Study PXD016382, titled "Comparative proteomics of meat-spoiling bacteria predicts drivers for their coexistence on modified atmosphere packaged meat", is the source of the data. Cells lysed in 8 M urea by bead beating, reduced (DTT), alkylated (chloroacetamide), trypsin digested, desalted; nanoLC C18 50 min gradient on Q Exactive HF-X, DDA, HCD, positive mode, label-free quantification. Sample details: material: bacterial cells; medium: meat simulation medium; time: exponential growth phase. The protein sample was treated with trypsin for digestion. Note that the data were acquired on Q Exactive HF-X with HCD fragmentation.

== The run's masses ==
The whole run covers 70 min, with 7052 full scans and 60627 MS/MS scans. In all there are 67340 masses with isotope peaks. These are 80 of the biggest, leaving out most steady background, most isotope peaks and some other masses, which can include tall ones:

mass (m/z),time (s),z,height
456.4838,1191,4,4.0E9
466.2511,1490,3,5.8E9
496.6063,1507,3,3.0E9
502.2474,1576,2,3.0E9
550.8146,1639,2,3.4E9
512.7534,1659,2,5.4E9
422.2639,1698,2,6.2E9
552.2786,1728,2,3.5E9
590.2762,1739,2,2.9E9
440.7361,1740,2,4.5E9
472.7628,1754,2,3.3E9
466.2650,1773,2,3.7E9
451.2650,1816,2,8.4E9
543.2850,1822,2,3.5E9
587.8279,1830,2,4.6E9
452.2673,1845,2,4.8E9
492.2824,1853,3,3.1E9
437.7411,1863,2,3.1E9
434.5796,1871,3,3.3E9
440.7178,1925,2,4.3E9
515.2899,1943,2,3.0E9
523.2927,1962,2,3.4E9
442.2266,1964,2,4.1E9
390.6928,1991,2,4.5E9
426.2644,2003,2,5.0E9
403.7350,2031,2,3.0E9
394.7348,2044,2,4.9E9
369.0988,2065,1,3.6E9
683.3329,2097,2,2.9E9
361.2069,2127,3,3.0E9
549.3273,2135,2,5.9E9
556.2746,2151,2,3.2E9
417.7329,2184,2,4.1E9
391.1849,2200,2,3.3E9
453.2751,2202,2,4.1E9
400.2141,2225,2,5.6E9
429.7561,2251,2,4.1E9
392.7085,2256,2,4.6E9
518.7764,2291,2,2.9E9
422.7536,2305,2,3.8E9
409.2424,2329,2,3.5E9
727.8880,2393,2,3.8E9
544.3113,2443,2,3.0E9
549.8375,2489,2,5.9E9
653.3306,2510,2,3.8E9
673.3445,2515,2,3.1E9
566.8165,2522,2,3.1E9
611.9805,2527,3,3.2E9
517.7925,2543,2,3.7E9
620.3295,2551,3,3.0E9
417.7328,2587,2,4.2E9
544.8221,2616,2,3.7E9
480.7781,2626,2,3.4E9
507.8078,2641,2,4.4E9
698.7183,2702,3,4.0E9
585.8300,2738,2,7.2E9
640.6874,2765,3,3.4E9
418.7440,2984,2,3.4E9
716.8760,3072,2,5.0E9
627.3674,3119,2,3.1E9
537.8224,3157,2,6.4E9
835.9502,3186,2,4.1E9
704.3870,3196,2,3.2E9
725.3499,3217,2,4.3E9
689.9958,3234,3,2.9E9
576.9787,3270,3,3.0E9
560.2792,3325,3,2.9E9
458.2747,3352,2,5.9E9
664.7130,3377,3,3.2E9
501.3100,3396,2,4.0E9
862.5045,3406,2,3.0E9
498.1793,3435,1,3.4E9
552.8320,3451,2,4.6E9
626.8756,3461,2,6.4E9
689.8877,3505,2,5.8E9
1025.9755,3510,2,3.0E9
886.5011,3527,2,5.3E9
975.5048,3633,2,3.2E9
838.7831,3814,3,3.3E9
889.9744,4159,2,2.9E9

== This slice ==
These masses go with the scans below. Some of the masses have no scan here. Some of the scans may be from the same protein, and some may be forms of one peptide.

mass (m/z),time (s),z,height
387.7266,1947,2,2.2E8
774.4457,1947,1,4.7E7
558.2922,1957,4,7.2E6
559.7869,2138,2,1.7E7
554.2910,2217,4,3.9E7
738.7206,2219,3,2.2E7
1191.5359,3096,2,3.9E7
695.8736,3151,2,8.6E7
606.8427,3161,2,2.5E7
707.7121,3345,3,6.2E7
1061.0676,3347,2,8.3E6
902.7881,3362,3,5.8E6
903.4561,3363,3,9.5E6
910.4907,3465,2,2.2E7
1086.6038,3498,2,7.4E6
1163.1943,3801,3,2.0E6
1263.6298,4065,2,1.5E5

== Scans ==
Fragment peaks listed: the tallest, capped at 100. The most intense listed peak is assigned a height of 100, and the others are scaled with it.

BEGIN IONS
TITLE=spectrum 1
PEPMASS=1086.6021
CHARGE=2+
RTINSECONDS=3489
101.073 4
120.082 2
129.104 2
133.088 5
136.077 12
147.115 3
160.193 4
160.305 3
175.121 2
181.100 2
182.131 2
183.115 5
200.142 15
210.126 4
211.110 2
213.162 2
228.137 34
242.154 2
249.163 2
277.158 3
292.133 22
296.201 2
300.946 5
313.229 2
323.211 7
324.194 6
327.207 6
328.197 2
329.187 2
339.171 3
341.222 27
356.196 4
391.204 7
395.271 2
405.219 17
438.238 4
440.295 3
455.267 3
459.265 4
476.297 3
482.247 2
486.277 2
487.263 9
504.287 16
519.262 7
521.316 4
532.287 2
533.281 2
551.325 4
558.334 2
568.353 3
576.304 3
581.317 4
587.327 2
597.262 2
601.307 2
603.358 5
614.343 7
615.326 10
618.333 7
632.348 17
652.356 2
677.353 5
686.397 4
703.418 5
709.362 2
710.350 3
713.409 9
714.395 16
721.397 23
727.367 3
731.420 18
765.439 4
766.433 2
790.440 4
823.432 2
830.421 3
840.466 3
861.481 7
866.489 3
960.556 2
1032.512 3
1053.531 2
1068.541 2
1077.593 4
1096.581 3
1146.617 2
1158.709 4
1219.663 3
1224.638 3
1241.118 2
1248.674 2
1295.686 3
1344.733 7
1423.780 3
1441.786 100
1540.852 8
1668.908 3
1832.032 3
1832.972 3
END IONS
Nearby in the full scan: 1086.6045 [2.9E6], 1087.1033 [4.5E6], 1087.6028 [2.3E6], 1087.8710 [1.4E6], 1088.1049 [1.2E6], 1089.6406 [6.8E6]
Potential peptides: {"QVIYQVPPTWVALTTEQAK": "99%"}
From: DUF4811 domain-containing protein (KII88_06710, A0AB35FZT2)
Identified fragments: 147.115 (y1); 576.304 (y5); 677.353 (y6); 790.440 (y7); 861.481 (y8); 960.556 (y9); 1344.733 (y12); 1441.786 (y13); 721.397 (y13^2); 1540.852 (y14); 1668.908 (y15); 228.137 (b2); 341.222 (b3); 504.287 (b4); 632.348 (b5); 731.420 (b6); 129.104 (y1-H2O); 329.187 (y3-NH3); 1423.780 (y13-H2O); 210.126 (b2-H2O); 211.110 (b2-NH3); 323.211 (b3-H2O); 324.194 (b3-NH3); 486.277 (b4-H2O); 487.263 (b4-NH3); 614.343 (b5-H2O); 615.326 (b5-NH3); 713.409 (b6-H2O); 714.395 (b6-NH3); 101.073 (a1); 200.142 (a2); 313.229 (a3); 703.418 (a6); 1077.593 (p-H2O^2); 213.162 (internal VI); 249.163 (internal IY-CO); 277.158 (internal IY); 292.133 (internal YQ); 391.204 (internal YQV); 405.219 (internal IYQ); 482.247 (internal PPTW); 581.317 (internal PPTWV); 652.356 (internal PPTWVA); 136.077 (Y immonium)

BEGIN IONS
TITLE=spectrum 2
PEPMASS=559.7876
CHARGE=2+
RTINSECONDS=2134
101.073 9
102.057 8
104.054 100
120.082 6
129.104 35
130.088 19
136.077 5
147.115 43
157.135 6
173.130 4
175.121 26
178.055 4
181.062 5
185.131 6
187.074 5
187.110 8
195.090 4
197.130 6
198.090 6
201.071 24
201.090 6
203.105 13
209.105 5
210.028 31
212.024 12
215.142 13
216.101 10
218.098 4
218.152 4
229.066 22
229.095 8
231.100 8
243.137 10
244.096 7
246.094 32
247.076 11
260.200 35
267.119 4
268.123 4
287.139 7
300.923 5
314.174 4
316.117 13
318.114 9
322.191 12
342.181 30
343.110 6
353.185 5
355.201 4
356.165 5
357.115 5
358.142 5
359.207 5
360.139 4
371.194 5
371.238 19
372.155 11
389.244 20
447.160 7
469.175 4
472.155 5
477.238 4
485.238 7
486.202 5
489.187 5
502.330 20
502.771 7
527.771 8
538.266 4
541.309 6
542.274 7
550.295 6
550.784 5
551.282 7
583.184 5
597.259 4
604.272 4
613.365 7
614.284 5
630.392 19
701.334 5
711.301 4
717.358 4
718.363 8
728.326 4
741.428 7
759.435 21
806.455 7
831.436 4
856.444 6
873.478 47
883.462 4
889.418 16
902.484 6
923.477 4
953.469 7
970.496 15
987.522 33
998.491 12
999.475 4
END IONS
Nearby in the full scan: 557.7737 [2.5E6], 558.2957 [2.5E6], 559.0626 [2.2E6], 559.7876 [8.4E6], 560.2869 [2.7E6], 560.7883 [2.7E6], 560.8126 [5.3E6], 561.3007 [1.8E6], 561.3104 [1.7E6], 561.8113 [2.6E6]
Potential peptides: {"MNNEQIEIK": "99%"}
From: Cytidine deaminase (KII88_01895, A0AB35FXH6)
Identified fragments: 147.115 (y1); 260.200 (y2); 389.244 (y3); 502.330 (y4); 630.392 (y5); 759.435 (y6); 873.478 (y7); 987.522 (y8); 246.094 (b2); 360.139 (b3); 489.187 (b4); 129.104 (y1-H2O); 130.088 (y1-NH3); 613.365 (y5-NH3); 741.428 (y6-H2O); 856.444 (y7-NH3); 970.496 (y8-NH3); 229.066 (b2-NH3); 343.110 (b3-NH3); 472.155 (b4-NH3); 218.098 (a2); 550.784 (p-H2O^2); 215.142 (internal IE-CO); 216.101 (internal NE-CO); 229.095 (internal NN); 243.137 (internal IE); 244.096 (internal NE); 358.142 (internal NNE); 372.155 (internal NEQ); 485.238 (internal NEQI); 486.202 (internal NNEQ); 101.073 (Q immonium); 102.057 (E immonium); 104.054 (M immonium)

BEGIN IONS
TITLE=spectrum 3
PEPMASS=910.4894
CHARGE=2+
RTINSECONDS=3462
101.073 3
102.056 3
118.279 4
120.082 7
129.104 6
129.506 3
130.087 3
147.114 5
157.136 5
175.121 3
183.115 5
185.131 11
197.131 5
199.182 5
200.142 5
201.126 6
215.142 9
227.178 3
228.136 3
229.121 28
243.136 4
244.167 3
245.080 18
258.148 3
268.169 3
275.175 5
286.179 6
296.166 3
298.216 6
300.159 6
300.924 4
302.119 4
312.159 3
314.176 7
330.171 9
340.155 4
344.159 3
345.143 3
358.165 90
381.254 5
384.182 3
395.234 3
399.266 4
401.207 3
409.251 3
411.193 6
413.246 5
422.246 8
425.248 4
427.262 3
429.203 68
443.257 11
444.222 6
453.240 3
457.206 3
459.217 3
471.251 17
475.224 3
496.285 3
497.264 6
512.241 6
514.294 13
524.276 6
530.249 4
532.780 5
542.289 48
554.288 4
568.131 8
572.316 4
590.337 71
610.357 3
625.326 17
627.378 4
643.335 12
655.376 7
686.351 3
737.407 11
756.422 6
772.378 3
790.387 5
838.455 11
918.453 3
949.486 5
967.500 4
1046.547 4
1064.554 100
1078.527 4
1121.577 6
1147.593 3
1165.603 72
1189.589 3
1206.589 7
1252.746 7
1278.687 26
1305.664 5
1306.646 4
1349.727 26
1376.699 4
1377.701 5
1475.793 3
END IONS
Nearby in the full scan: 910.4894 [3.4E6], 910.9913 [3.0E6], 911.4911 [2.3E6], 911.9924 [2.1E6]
Potential peptides: {"IDEIAITPETFPAFQK": "99%"}
From: Uncharacterized protein (KII88_03165, A0AB35FYK0)
Identified fragments: 147.114 (y1); 275.175 (y2); 422.246 (y3); 590.337 (y5); 737.407 (y6); 838.455 (y7); 967.500 (y8); 1064.554 (y9); 532.780 (y9^2); 1165.603 (y10); 1278.687 (y11); 1349.727 (y12); 229.121 (b2); 358.165 (b3); 471.251 (b4); 542.289 (b5); 655.376 (b6); 756.422 (b7); 129.104 (y1-H2O); 130.087 (y1-NH3); 258.148 (y2-NH3); 949.486 (y8-H2O); 1046.547 (y9-H2O); 1147.593 (y10-H2O); 340.155 (b3-H2O); 453.240 (b4-H2O); 524.276 (b5-H2O); 201.126 (a2); 330.171 (a3); 443.257 (a4); 514.294 (a5); 627.378 (a6); 157.136 (internal IA-CO); 185.131 (internal IA); 197.131 (internal IT-H2O); 215.142 (internal IT); 243.136 (internal EI); 245.080 (internal DE); 268.169 (internal AIT-H2O); 286.179 (internal AIT); 296.166 (internal EIA-H2O); 298.216 (internal IAI); 314.176 (internal EIA); 399.266 (internal IAIT); 427.262 (internal EIAI); 429.203 (internal DEIA); 475.224 (internal PETF); 101.073 (Q immonium); 102.056 (E immonium); 120.082 (F immonium)

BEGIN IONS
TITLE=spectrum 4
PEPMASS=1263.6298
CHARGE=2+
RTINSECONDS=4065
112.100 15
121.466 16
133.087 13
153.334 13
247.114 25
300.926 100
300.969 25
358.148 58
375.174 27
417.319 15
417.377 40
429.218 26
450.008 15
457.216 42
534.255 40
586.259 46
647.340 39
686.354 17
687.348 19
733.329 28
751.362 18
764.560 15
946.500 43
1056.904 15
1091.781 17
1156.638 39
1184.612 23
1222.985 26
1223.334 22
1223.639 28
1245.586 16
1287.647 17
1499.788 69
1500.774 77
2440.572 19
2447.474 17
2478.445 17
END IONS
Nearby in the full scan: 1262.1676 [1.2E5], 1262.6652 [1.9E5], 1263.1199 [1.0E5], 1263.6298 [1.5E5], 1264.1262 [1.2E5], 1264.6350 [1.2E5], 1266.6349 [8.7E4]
Potential peptides: {"QVM[Oxidation]VEFFEPDMPIWLINDTGK selected as M+1": "90%"}
From: Cytidine deaminase (KII88_01895, A0AB35FXH6)
Identified fragments: 534.255 (y5); 647.340 (y6); 946.500 (y8); 1156.638 (y10); 1499.788 (y13); 375.174 (b3); 358.148 (b3-NH3); 457.216 (b4-NH3); 586.259 (b5-NH3); 686.354 (b6-CH4SO); 733.329 (b6-NH3)

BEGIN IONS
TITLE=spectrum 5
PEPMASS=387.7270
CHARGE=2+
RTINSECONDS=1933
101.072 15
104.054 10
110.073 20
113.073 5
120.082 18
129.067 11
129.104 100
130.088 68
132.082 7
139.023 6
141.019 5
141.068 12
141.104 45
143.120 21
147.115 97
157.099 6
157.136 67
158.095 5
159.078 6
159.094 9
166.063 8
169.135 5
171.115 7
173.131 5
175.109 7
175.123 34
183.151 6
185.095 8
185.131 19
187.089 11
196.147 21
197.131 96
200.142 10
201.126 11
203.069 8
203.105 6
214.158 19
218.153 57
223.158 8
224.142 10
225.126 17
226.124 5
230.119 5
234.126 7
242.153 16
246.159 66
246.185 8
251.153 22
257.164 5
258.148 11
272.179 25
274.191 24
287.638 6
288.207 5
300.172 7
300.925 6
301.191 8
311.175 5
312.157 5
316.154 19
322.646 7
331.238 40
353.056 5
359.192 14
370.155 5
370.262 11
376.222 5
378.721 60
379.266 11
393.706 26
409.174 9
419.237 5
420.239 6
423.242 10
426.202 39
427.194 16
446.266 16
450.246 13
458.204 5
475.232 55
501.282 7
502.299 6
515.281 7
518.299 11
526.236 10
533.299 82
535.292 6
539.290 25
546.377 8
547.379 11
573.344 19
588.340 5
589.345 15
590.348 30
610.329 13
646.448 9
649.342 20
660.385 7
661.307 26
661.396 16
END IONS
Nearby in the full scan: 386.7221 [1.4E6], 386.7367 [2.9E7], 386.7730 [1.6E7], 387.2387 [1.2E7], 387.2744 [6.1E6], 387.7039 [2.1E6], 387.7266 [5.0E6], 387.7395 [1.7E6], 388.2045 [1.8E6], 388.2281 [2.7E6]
Potential peptides: {"QLSDLAK": "90%"}
From: DUF4811 domain-containing protein (KII88_06710, A0AB35FZT2)
Identified fragments: 147.115 (y1); 218.153 (y2); 331.238 (y3); 446.266 (y4); 533.299 (y5); 242.153 (b2); 129.104 (y1-H2O); 130.088 (y1-NH3); 200.142 (y2-H2O); 201.126 (y2-NH3); 258.148 (y5-H2O^2); 224.142 (b2-H2O); 225.126 (b2-NH3); 311.175 (b3-H2O); 312.157 (b3-NH3); 426.202 (b4-H2O); 539.290 (b5-H2O); 610.329 (b6-H2O); 101.072 (a1); 214.158 (a2); 301.191 (a3); 378.721 (p-H2O^2); 316.154 (internal LSD)

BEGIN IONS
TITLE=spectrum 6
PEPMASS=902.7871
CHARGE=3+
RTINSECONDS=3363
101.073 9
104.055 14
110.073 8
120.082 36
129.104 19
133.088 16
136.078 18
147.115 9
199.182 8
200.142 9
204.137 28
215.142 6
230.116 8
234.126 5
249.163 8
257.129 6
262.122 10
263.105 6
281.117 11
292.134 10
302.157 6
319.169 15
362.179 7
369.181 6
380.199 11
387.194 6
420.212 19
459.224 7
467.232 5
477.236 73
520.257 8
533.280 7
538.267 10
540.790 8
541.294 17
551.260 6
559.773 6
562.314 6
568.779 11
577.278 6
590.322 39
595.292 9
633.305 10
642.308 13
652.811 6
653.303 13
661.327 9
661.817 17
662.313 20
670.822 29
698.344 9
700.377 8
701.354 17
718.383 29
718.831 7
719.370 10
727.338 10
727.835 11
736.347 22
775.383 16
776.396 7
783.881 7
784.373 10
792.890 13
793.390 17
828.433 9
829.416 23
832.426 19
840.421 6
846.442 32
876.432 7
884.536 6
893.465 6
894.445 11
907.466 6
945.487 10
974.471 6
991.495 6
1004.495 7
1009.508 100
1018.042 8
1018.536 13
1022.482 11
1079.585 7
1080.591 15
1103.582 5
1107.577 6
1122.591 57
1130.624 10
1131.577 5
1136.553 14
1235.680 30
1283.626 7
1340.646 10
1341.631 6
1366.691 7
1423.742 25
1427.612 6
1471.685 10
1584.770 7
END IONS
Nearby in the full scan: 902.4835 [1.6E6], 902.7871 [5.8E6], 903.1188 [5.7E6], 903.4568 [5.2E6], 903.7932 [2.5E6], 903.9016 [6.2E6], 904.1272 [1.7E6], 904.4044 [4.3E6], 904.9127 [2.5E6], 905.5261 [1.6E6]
Potential peptides: {"EIHSAGPTTQNFGMLLYQQIGTDGK": "99%"}
From: DUF4811 domain-containing protein (KII88_06710, A0AB35FZT2)
Identified fragments: 147.115 (y1); 204.137 (y2); 319.169 (y3); 420.212 (y4); 477.236 (y5); 590.322 (y6); 718.383 (y7); 846.442 (y8); 1009.508 (y9); 1122.591 (y10); 1235.680 (y11); 1423.742 (y13); 776.396 (y22^3); 380.199 (b3); 467.232 (b4); 538.267 (b5); 595.292 (b6); 793.390 (b8); 894.445 (b9); 1136.553 (b11); 568.779 (b11^2); 1283.626 (b12); 642.308 (b12^2); 1340.646 (b13); 670.822 (b13^2); 1471.685 (b14); 736.347 (b14^2); 1584.770 (b15); 792.890 (b15^2); 129.104 (y1-H2O); 459.224 (y5-H2O); 230.116 (y5-H2O^2); 700.377 (y7-H2O); 701.354 (y7-NH3); 828.433 (y8-H2O); 829.416 (y8-NH3); 991.495 (y9-H2O); 520.257 (b5-H2O); 577.278 (b6-H2O); 775.383 (b8-H2O); 876.432 (b9-H2O); 1004.495 (b10-H2O); 559.773 (b11-H2O^2); 633.305 (b12-H2O^2); 661.817 (b13-H2O^2); 662.313 (b13-NH3^2); 727.338 (b14-H2O^2); 727.835 (b14-NH3^2); 783.881 (b15-H2O^2); 784.373 (b15-NH3^2); 840.421 (b16-H2O^2); 215.142 (a2); 234.126 (internal NF-CO); 257.129 (internal QQ); 262.122 (internal NF); 292.134 (internal YQ); 302.157 (internal GML); 387.194 (internal IGTD); 533.280 (internal LYQQ); 101.073 (Q immonium); 104.055 (M immonium); 110.073 (H immonium); 120.082 (F immonium); 136.078 (Y immonium)

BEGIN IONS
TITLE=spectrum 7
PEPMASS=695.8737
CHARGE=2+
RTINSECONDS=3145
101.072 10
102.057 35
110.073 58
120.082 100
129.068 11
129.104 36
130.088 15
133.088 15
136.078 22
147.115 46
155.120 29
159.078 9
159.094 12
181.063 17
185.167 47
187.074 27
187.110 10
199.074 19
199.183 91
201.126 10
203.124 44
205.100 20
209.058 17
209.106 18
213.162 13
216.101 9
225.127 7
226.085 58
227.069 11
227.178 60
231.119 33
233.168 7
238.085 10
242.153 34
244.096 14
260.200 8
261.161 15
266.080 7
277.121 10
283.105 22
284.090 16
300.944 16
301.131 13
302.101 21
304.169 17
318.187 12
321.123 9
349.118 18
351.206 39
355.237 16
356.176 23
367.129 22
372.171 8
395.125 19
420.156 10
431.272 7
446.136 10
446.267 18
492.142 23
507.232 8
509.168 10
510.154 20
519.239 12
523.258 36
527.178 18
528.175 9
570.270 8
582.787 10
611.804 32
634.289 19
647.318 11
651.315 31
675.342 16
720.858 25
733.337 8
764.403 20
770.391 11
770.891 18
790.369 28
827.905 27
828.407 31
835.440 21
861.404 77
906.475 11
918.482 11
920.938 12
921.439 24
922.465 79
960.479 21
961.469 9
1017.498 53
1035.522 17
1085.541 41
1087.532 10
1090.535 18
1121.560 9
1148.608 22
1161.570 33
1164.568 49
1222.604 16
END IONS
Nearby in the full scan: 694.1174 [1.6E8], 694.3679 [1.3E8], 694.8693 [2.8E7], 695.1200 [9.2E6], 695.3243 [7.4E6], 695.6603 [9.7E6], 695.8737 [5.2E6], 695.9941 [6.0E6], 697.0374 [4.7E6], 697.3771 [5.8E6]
Potential peptides: {"LLFGVAN[Deamidated]NDGEIK": "95%"}
From: DUF4811 domain-containing protein (KII88_06710, A0AB35FZT2)
Identified fragments: 147.115 (y1); 260.200 (y2); 446.267 (y4); 675.342 (y6); 790.369 (y7); 861.404 (y8); 960.479 (y9); 1017.498 (y10); 1164.568 (y11); 582.787 (y11^2); 227.178 (b2); 431.272 (b4); 129.104 (y1-H2O); 130.088 (y1-NH3); 199.183 (a2); 284.090 (internal DGE-H2O); 302.101 (internal DGE); 304.169 (internal FGV); 318.187 (internal LFG); 102.057 (E immonium); 120.082 (F immonium)

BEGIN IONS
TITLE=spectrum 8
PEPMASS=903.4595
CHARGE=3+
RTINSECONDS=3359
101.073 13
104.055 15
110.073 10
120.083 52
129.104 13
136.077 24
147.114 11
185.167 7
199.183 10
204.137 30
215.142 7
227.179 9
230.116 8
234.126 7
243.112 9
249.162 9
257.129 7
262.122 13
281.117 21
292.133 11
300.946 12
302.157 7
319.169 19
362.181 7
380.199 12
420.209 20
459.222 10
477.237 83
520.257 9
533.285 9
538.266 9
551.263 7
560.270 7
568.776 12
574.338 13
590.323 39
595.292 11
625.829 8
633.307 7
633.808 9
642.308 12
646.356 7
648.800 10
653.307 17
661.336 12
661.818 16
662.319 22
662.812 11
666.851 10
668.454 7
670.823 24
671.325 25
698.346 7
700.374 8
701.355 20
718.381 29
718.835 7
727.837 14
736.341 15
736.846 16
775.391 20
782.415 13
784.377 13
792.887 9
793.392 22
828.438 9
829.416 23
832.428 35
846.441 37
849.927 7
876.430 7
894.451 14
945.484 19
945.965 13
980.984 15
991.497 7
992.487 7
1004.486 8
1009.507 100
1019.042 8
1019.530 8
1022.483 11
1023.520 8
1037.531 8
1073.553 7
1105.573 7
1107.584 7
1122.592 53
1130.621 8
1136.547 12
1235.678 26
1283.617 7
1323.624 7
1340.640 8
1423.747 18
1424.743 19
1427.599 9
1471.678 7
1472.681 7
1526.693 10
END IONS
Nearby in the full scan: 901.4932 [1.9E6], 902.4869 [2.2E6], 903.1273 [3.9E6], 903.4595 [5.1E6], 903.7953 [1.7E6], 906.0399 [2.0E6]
Potential peptides: {"EIHSAGPTTQNFGMLLYQQIGTDGK selected as M+2": "99%"}
From: DUF4811 domain-containing protein (KII88_06710, A0AB35FZT2)
Identified fragments: 147.114 (y1); 204.137 (y2); 420.209 (y4); 477.237 (y5); 590.323 (y6); 718.381 (y7); 846.441 (y8); 1009.507 (y9); 1122.592 (y10); 1235.678 (y11); 1423.747 (y13); 380.199 (b3); 538.266 (b5); 595.292 (b6); 793.392 (b8); 1136.547 (b11); 568.776 (b11^2); 1283.617 (b12); 642.308 (b12^2); 1340.640 (b13); 670.823 (b13^2); 1471.678 (b14); 736.341 (b14^2); 792.887 (b15^2); 129.104 (y1-H2O); 459.222 (y5-H2O); 230.116 (y5-H2O^2); 700.374 (y7-H2O); 701.355 (y7-NH3); 828.438 (y8-H2O); 829.416 (y8-NH3); 991.497 (y9-H2O); 992.487 (y9-NH3); 1105.573 (y10-NH3); 520.257 (b5-H2O); 876.430 (b9-H2O); 1004.486 (b10-H2O); 633.307 (b12-H2O^2); 1323.624 (b13-NH3); 661.818 (b13-H2O^2); 727.837 (b14-NH3^2); 784.377 (b15-NH3^2); 215.142 (a2); 199.183 (internal LL-CO); 227.179 (internal LL); 234.126 (internal NF-CO); 243.112 (internal QN); 257.129 (internal QQ); 262.122 (internal NF); 292.133 (internal YQ); 302.157 (internal GML); 101.073 (Q immonium); 104.055 (M immonium); 110.073 (H immonium); 120.083 (F immonium); 136.077 (Y immonium); 633.808 (b12-H2O^2 iso1); 662.319 (b13-H2O^2 iso1); 671.325 (b13^2 iso1); 736.846 (b14^2 iso1); 1424.743 (y13 iso1); 1472.681 (b14 iso1)

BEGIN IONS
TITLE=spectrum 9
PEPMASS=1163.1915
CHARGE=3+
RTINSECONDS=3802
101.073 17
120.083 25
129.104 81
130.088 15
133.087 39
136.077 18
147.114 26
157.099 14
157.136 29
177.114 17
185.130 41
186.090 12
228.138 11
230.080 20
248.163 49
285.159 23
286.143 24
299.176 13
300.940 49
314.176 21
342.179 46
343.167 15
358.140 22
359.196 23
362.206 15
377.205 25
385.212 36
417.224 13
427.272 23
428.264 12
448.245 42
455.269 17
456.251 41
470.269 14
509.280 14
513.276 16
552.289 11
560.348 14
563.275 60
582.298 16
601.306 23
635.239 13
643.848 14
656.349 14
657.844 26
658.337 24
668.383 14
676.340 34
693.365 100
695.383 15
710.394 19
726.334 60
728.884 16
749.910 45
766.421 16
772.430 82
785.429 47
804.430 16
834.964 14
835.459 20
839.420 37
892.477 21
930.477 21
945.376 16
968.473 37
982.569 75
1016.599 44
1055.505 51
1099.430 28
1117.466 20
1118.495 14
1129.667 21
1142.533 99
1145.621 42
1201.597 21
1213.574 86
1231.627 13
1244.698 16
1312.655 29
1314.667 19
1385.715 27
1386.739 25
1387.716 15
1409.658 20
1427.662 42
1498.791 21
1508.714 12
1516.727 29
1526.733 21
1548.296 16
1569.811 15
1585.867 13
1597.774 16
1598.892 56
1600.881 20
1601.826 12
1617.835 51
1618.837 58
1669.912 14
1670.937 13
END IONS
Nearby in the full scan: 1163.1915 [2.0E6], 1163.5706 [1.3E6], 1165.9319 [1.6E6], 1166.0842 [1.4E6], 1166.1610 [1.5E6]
Potential peptides: none found

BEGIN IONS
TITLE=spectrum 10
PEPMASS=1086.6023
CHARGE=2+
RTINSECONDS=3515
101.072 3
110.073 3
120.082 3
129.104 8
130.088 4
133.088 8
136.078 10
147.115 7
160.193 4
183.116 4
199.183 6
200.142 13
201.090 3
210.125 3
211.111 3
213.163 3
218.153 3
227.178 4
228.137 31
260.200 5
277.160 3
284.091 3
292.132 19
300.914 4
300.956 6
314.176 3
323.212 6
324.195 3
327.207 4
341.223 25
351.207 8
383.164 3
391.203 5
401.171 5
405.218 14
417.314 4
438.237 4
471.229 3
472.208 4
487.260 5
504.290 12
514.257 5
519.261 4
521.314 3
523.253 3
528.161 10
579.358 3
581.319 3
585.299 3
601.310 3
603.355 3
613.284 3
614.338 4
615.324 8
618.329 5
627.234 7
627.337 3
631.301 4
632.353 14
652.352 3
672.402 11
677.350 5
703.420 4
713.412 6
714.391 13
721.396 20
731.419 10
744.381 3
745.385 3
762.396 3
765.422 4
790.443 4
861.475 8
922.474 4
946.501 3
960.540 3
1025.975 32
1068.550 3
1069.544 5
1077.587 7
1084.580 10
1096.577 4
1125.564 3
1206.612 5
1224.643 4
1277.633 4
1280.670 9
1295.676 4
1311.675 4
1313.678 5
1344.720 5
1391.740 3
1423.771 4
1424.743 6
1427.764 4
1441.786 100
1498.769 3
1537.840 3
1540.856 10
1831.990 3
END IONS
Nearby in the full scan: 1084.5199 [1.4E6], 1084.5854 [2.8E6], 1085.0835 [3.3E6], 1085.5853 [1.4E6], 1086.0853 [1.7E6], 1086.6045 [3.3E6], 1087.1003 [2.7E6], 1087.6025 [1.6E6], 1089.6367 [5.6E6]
Same precursor as scan 1 and at about the same time. The peaks in common include scan 1's y6, y7, y8, y9, y12, y13, y13^2 and y14.
Potential peptides: {"QVIYQVPPTWVALTTEQAK": "99%"}
From: DUF4811 domain-containing protein (KII88_06710, A0AB35FZT2)
Identified fragments: 147.115 (y1); 218.153 (y2); 677.350 (y6); 790.443 (y7); 861.475 (y8); 960.540 (y9); 1344.720 (y12); 1441.786 (y13); 721.396 (y13^2); 1540.856 (y14); 1831.990 (y16); 228.137 (b2); 341.223 (b3); 504.290 (b4); 632.353 (b5); 731.419 (b6); 129.104 (y1-H2O); 130.088 (y1-NH3); 1423.771 (y13-H2O); 1424.743 (y13-NH3); 210.125 (b2-H2O); 211.111 (b2-NH3); 323.212 (b3-H2O); 324.195 (b3-NH3); 487.260 (b4-NH3); 614.338 (b5-H2O); 615.324 (b5-NH3); 713.412 (b6-H2O); 714.391 (b6-NH3); 101.072 (a1); 200.142 (a2); 703.420 (a6); 1077.587 (p-H2O^2); 213.163 (internal VI); 277.160 (internal IY); 292.132 (internal YQ); 391.203 (internal YQV); 405.218 (internal IYQ); 581.319 (internal PPTWV); 652.352 (internal PPTWVA); 136.078 (Y immonium)

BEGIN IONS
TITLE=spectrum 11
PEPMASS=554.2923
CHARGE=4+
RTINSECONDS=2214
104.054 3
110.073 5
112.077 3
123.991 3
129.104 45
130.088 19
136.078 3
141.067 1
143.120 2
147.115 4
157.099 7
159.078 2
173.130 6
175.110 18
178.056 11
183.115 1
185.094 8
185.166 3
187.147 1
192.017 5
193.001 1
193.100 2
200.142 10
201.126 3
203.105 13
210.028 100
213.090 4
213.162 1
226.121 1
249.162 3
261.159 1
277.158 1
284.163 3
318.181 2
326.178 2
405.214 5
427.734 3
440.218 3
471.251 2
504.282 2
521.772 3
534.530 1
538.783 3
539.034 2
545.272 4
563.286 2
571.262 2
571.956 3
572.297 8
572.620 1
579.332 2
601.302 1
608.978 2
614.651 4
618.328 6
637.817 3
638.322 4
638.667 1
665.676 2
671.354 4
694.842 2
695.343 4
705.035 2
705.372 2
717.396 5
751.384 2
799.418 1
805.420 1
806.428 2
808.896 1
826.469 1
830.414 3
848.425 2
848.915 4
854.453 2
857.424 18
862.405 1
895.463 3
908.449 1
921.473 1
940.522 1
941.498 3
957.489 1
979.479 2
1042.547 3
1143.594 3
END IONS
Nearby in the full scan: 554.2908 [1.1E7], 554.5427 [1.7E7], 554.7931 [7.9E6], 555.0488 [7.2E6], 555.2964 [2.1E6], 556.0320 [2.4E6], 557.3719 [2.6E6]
Potential peptides: {"TTVAKPDLNMTTSHVNVSGNK": "99%"}
From: DUF4811 domain-containing protein (KII88_06710, A0AB35FZT2)
Identified fragments: 147.115 (y1); 261.159 (y2); 318.181 (y3); 405.214 (y4); 504.282 (y5); 618.328 (y6); 717.396 (y7); 854.453 (y8); 427.734 (y8^2); 941.498 (y9); 471.251 (y9^2); 1042.547 (y10); 521.772 (y10^2); 1143.594 (y11); 572.297 (y11^2); 637.817 (y12^2); 694.842 (y13^2); 751.384 (y14^2); 808.896 (y15^2); 857.424 (y16^2); 571.956 (y16^3); 921.473 (y17^2); 614.651 (y17^3); 638.322 (y18^3); 671.354 (y19^3); 705.035 (y20^3); 203.105 (b2); 826.469 (b8); 940.522 (b9); 129.104 (y1-H2O); 130.088 (y1-NH3); 601.302 (y6-NH3); 563.286 (y11-H2O^2); 848.425 (y16-H2O^2); 848.915 (y16-NH3^2); 185.094 (b2-H2O); 284.163 (b3-H2O); 175.110 (a2); 173.130 (internal TV-CO); 183.115 (internal TV-H2O); 200.142 (internal AK); 201.126 (internal TV); 213.090 (internal PD); 440.218 (internal PDLN); 571.262 (internal PDLNM); 104.054 (M immonium); 110.073 (H immonium); 705.372 (y20^3 iso1)

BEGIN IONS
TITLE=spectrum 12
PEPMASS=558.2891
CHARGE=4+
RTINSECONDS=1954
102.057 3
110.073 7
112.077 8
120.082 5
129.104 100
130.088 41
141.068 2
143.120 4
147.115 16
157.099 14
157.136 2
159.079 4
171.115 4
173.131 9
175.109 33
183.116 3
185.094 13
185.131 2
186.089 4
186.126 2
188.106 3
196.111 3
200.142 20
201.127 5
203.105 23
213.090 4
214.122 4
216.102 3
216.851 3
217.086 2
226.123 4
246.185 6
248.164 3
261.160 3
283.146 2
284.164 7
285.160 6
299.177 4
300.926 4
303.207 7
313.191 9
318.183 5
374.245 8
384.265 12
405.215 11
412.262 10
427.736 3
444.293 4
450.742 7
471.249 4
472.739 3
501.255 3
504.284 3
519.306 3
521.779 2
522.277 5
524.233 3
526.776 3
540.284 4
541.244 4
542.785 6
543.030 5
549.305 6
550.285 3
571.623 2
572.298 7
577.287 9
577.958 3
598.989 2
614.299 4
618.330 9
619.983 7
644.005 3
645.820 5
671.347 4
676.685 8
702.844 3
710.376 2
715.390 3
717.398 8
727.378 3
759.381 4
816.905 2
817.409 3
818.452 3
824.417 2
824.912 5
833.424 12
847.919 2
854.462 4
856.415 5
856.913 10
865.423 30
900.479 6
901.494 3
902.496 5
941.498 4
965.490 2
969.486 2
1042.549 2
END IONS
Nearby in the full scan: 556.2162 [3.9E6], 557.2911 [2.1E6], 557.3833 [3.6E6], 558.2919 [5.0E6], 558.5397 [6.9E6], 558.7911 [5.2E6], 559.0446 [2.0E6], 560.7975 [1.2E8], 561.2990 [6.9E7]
Compared with scan 11, this peptide measures about 15.99 Da heavier. Shared peaks include that scan's y7, y8, y8^2, y9, y9^2, y10, y10^2 and y11^2. Shifted by that mass, divided by the ion's charge: scan 11's y12^2 to 645.820, y13^2 to 702.844, y14^2 to 759.381, y15^2 to 816.905, y16^2 to 865.423.
Potential peptides: {"TTVAKPDLNM[Oxidation]TTSHVNVSGNK": "99%"}
From: DUF4811 domain-containing protein (KII88_06710, A0AB35FZT2)
Identified fragments: 147.115 (y1); 261.160 (y2); 318.183 (y3); 405.215 (y4); 504.284 (y5); 618.330 (y6); 717.398 (y7); 854.462 (y8); 427.736 (y8^2); 941.498 (y9); 471.249 (y9^2); 1042.549 (y10); 521.779 (y10^2); 572.298 (y11^2); 645.820 (y12^2); 702.844 (y13^2); 759.381 (y14^2); 816.905 (y15^2); 865.423 (y16^2); 577.287 (y16^3); 619.983 (y17^3); 676.685 (y19^3); 710.376 (y20^3); 203.105 (b2); 129.104 (y1-H2O); 130.088 (y1-NH3); 833.424 (y16-CH4SO^2); 856.415 (y16-H2O^2); 856.913 (y16-NH3^2); 185.094 (b2-H2O); 284.164 (b3-H2O); 175.109 (a2); 313.191 (internal VNV); 110.073 (H immonium); 817.409 (y15^2 iso1)

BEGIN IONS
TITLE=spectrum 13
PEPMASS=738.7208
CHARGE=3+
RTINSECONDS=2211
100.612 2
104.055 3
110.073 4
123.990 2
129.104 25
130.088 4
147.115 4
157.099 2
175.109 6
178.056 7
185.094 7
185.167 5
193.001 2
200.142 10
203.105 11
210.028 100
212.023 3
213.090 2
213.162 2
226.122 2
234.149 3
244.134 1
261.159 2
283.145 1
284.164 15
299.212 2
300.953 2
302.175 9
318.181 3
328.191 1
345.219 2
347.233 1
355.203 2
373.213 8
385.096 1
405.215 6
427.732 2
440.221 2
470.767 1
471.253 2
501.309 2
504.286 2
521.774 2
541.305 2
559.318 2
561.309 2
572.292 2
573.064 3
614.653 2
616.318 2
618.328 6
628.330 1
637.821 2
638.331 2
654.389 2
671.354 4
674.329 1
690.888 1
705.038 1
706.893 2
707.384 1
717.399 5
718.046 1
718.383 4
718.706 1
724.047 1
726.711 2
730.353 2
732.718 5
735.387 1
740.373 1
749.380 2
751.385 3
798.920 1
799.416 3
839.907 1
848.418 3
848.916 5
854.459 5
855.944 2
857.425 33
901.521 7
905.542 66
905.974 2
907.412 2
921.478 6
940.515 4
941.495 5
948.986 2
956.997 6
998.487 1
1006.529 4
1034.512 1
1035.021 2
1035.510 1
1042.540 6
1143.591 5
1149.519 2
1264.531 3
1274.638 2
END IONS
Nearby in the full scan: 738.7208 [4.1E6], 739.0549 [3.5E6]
The same neutral mass as scan 11, at another charge and at about the same time. Recurring here: that scan's y11^2, y12^2, y14^2, y16^2, y17^2, y18^3, y19^3 and y20^3.
Potential peptides: {"TTVAKPDLNMTTSHVNVSGNK": "99%"}
From: DUF4811 domain-containing protein (KII88_06710, A0AB35FZT2)
Identified fragments: 147.115 (y1); 261.159 (y2); 318.181 (y3); 405.215 (y4); 504.286 (y5); 618.328 (y6); 717.399 (y7); 854.459 (y8); 427.732 (y8^2); 941.495 (y9); 471.253 (y9^2); 1042.540 (y10); 521.774 (y10^2); 1143.591 (y11); 572.292 (y11^2); 1274.638 (y12); 637.821 (y12^2); 751.385 (y14^2); 857.425 (y16^2); 921.478 (y17^2); 956.997 (y18^2); 638.331 (y18^3); 1006.529 (y19^2); 671.354 (y19^3); 705.038 (y20^3); 203.105 (b2); 302.175 (b3); 373.213 (b4); 501.309 (b5); 940.515 (b9); 470.767 (b9^2); 749.380 (b14^2); 798.920 (b15^2); 855.944 (b16^2); 948.986 (b18^2); 1034.512 (b20^2); 129.104 (y1-H2O); 130.088 (y1-NH3); 244.134 (y2-NH3); 848.418 (y16-H2O^2); 848.916 (y16-NH3^2); 185.094 (b2-H2O); 284.164 (b3-H2O); 355.203 (b4-H2O); 628.330 (b12-H2O^2); 740.373 (b14-H2O^2); 175.109 (a2); 345.219 (a4); 732.718 (p-H2O^3); 200.142 (internal AK); 213.090 (internal PD); 299.212 (internal VAK); 440.221 (internal PDLN); 104.055 (M immonium); 110.073 (H immonium); 799.416 (b15^2 iso1); 1035.021 (b20^2 iso1)

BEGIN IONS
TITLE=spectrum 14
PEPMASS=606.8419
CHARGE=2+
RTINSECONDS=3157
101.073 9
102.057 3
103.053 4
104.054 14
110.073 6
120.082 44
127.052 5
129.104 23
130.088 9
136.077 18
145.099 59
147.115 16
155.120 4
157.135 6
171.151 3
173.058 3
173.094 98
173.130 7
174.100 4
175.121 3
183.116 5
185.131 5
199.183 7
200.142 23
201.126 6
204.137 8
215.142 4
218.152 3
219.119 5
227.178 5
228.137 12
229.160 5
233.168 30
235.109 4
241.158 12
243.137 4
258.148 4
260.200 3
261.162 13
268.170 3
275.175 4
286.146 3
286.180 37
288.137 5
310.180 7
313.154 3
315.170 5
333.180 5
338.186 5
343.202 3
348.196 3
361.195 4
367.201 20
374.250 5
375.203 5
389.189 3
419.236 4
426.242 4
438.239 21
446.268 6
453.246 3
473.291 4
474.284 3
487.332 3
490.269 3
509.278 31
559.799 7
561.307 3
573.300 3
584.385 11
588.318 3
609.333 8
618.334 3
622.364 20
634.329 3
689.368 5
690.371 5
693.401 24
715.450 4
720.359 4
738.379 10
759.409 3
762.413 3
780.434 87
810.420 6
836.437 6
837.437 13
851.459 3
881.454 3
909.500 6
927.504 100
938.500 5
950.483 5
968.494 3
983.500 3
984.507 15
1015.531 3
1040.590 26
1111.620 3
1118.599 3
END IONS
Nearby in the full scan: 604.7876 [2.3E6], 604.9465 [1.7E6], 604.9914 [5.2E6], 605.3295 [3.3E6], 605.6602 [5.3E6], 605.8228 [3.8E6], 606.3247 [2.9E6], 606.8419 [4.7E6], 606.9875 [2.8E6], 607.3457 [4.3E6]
Potential peptides: {"TAIFSAIAAGYK": "99%"}
From: Cytidine deaminase (KII88_01895, A0AB35FXH6)
Identified fragments: 147.115 (y1); 310.180 (y2); 367.201 (y3); 438.239 (y4); 509.278 (y5); 622.364 (y6); 693.401 (y7); 780.434 (y8); 927.504 (y9); 1040.590 (y10); 1111.620 (y11); 173.094 (b2); 286.180 (b3); 129.104 (y1-H2O); 130.088 (y1-NH3); 909.500 (y9-H2O); 268.170 (b3-H2O); 145.099 (a2); 157.135 (internal AI-CO); 185.131 (internal AI); 233.168 (internal IF-CO); 235.109 (internal FS); 261.162 (internal IF); 343.202 (internal SAIA); 348.196 (internal IFS); 419.236 (internal AIFS); 120.082 (F immonium); 136.077 (Y immonium); 174.100 (b2 iso1)
Probably mixed in: LSHISTGGGASLEYLEGK, charge 3, m/z 606.99; its peaks: 201.126 (b2); 204.137 (y2); 333.180 (y3); 338.186 (b3); 446.268 (y4); 609.333 (y5); 738.379 (y6); 810.420 (b9); 851.459 (y7); 881.454 (b10); 938.500 (y8); 968.494 (b11)

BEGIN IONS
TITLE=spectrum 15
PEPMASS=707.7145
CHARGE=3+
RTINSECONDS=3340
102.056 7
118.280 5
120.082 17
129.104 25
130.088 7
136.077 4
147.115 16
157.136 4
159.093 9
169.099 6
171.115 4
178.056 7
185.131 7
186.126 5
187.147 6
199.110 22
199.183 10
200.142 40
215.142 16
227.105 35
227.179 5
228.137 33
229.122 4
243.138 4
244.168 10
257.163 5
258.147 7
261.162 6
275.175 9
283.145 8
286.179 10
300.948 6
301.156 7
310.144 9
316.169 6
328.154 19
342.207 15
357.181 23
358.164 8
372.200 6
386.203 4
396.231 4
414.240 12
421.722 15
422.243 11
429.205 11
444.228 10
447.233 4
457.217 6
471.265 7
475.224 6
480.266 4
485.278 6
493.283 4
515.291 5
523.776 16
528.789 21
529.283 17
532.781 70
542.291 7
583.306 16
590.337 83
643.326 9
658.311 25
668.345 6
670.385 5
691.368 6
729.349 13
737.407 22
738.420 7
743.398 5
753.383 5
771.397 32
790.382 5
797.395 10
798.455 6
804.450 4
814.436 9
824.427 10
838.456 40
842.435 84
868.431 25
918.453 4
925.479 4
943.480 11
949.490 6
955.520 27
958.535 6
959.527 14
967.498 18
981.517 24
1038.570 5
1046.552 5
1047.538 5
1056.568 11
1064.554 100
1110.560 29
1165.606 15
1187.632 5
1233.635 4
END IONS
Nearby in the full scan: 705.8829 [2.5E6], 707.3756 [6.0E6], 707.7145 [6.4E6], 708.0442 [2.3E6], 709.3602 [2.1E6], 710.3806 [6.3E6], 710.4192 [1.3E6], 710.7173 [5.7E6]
Potential peptides: {"DGKIDEIAITPETFPAFQK selected as M+1": "99%"}
From: Uncharacterized protein (KII88_03165, A0AB35FYK0)
Identified fragments: 147.115 (y1); 275.175 (y2); 422.243 (y3); 493.283 (y4); 590.337 (y5); 737.407 (y6); 838.456 (y7); 967.498 (y8); 1064.554 (y9); 532.781 (y9^2); 1165.606 (y10); 583.306 (y10^2); 301.156 (b3); 414.240 (b4); 658.311 (b6); 771.397 (b7); 386.203 (b7^2); 842.435 (b8); 421.722 (b8^2); 955.520 (b9); 1056.568 (b10); 528.789 (b10^2); 129.104 (y1-H2O); 130.088 (y1-NH3); 257.163 (y2-H2O); 258.147 (y2-NH3); 949.490 (y8-H2O); 1046.552 (y9-H2O); 523.776 (y9-H2O^2); 283.145 (b3-H2O); 396.231 (b4-H2O); 199.110 (b4-NH3^2); 753.383 (b7-H2O); 824.427 (b8-H2O); 743.398 (a7); 814.436 (a8); 157.136 (internal IA-CO); 169.099 (internal PA); 185.131 (internal IA); 186.126 (internal GK); 187.147 (internal IT-CO); 215.142 (internal IT); 227.105 (internal PE); 229.122 (internal ID); 243.138 (internal EI); 286.179 (internal AIT); 310.144 (internal TPE-H2O); 316.169 (internal FPA); 328.154 (internal TPE); 358.164 (internal IDE); 429.205 (internal DEIA); 444.228 (internal PAFQ); 475.224 (internal PETF); 102.056 (E immonium); 120.082 (F immonium)

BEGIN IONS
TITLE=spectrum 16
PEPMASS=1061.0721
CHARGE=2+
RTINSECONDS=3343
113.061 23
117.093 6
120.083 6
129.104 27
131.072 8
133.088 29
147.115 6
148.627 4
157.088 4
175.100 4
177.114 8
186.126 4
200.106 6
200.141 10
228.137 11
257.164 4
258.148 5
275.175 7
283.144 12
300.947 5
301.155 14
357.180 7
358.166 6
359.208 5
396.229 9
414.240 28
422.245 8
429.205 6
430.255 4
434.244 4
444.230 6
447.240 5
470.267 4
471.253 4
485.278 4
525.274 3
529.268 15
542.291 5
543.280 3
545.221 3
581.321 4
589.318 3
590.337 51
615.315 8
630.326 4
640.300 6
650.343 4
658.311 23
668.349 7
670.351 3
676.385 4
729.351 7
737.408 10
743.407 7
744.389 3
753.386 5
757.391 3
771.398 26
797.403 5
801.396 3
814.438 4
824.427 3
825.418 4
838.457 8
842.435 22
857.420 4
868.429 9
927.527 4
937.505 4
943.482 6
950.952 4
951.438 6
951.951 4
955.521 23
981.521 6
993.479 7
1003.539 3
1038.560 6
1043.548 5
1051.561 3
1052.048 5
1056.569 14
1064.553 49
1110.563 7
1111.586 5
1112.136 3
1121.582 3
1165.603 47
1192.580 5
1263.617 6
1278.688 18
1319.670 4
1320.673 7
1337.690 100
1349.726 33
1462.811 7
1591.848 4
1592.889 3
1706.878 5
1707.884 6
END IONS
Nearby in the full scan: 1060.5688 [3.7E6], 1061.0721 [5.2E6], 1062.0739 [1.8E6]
Potential peptides: {"DGKIDEIAITPETFPAFQK selected as M+1": "90%"}
From: Uncharacterized protein (KII88_03165, A0AB35FYK0)
Identified fragments: 147.115 (y1); 275.175 (y2); 422.245 (y3); 590.337 (y5); 737.408 (y6); 838.457 (y7); 1064.553 (y9); 1165.603 (y10); 1278.688 (y11); 1349.726 (y12); 1462.811 (y13); 1591.848 (y14); 1706.878 (y15); 301.155 (b3); 414.240 (b4); 529.268 (b5); 658.311 (b6); 771.398 (b7); 842.435 (b8); 955.521 (b9); 1056.569 (b10); 129.104 (y1-H2O); 257.164 (y2-H2O); 258.148 (y2-NH3); 283.144 (b3-H2O); 396.229 (b4-H2O); 640.300 (b6-H2O); 753.386 (b7-H2O); 824.427 (b8-H2O); 937.505 (b9-H2O); 1038.560 (b10-H2O); 757.391 (b14-NH3^2); 743.407 (a7); 814.438 (a8); 927.527 (a9); 1051.561 (p-H2O^2); 1052.048 (p-NH3^2); 186.126 (internal GK); 358.166 (internal IDE); 429.205 (internal DEIA); 444.230 (internal PAFQ); 471.253 (internal IDEI); 120.083 (F immonium); 1707.884 (y15 iso1)

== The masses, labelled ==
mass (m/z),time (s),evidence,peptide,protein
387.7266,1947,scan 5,QLSDLAK,DUF4811 domain-containing protein (A0AB35FZT2)
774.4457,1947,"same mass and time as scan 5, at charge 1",QLSDLAK,DUF4811 domain-containing protein (A0AB35FZT2)
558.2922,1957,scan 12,TTVAKPDLNM[Oxidation]TTSHVNVSGNK,DUF4811 domain-containing protein (A0AB35FZT2)
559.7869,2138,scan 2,MNNEQIEIK,Cytidine deaminase (A0AB35FXH6)
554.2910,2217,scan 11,TTVAKPDLNMTTSHVNVSGNK,DUF4811 domain-containing protein (A0AB35FZT2)
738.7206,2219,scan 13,TTVAKPDLNMTTSHVNVSGNK,DUF4811 domain-containing protein (A0AB35FZT2)
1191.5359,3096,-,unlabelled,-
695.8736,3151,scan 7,LLFGVAN[Deamidated]NDGEIK,DUF4811 domain-containing protein (A0AB35FZT2)
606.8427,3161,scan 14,TAIFSAIAAGYK,Cytidine deaminase (A0AB35FXH6)
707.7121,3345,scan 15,DGKIDEIAITPETFPAFQK selected as M+1,Uncharacterized protein (A0AB35FYK0)
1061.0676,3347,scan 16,DGKIDEIAITPETFPAFQK selected as M+1,Uncharacterized protein (A0AB35FYK0)
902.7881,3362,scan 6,EIHSAGPTTQNFGMLLYQQIGTDGK,DUF4811 domain-containing protein (A0AB35FZT2)
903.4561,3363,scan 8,EIHSAGPTTQNFGMLLYQQIGTDGK selected as M+2,DUF4811 domain-containing protein (A0AB35FZT2)
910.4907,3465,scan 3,IDEIAITPETFPAFQK,Uncharacterized protein (A0AB35FYK0)
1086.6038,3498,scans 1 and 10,QVIYQVPPTWVALTTEQAK,DUF4811 domain-containing protein (A0AB35FZT2)
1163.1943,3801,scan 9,unlabelled,-
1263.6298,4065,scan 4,QVM[Oxidation]VEFFEPDMPIWLINDTGK selected as M+1,Cytidine deaminase (A0AB35FXH6)

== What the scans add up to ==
- Scans 1, 5, 6, 7, 8, 10, 11, 12 and 13: 5 peptides of DUF4811 domain-containing protein (KII88_06710, A0AB35FZT2). These scans cover residues 64-88, 103-123, 142-154, 157-175 and 198-204 of its 225 residues.
- Scans 2, 4 and 14: 3 peptides of Cytidine deaminase (KII88_01895, A0AB35FXH6). These scans cover residues 1-9, 68-79 and 102-122 of its 140 residues.
- Scans 3, 15 and 16: 2 peptides of Uncharacterized protein (KII88_03165, A0AB35FYK0). These scans cover residues 12-30 of its 57 residues.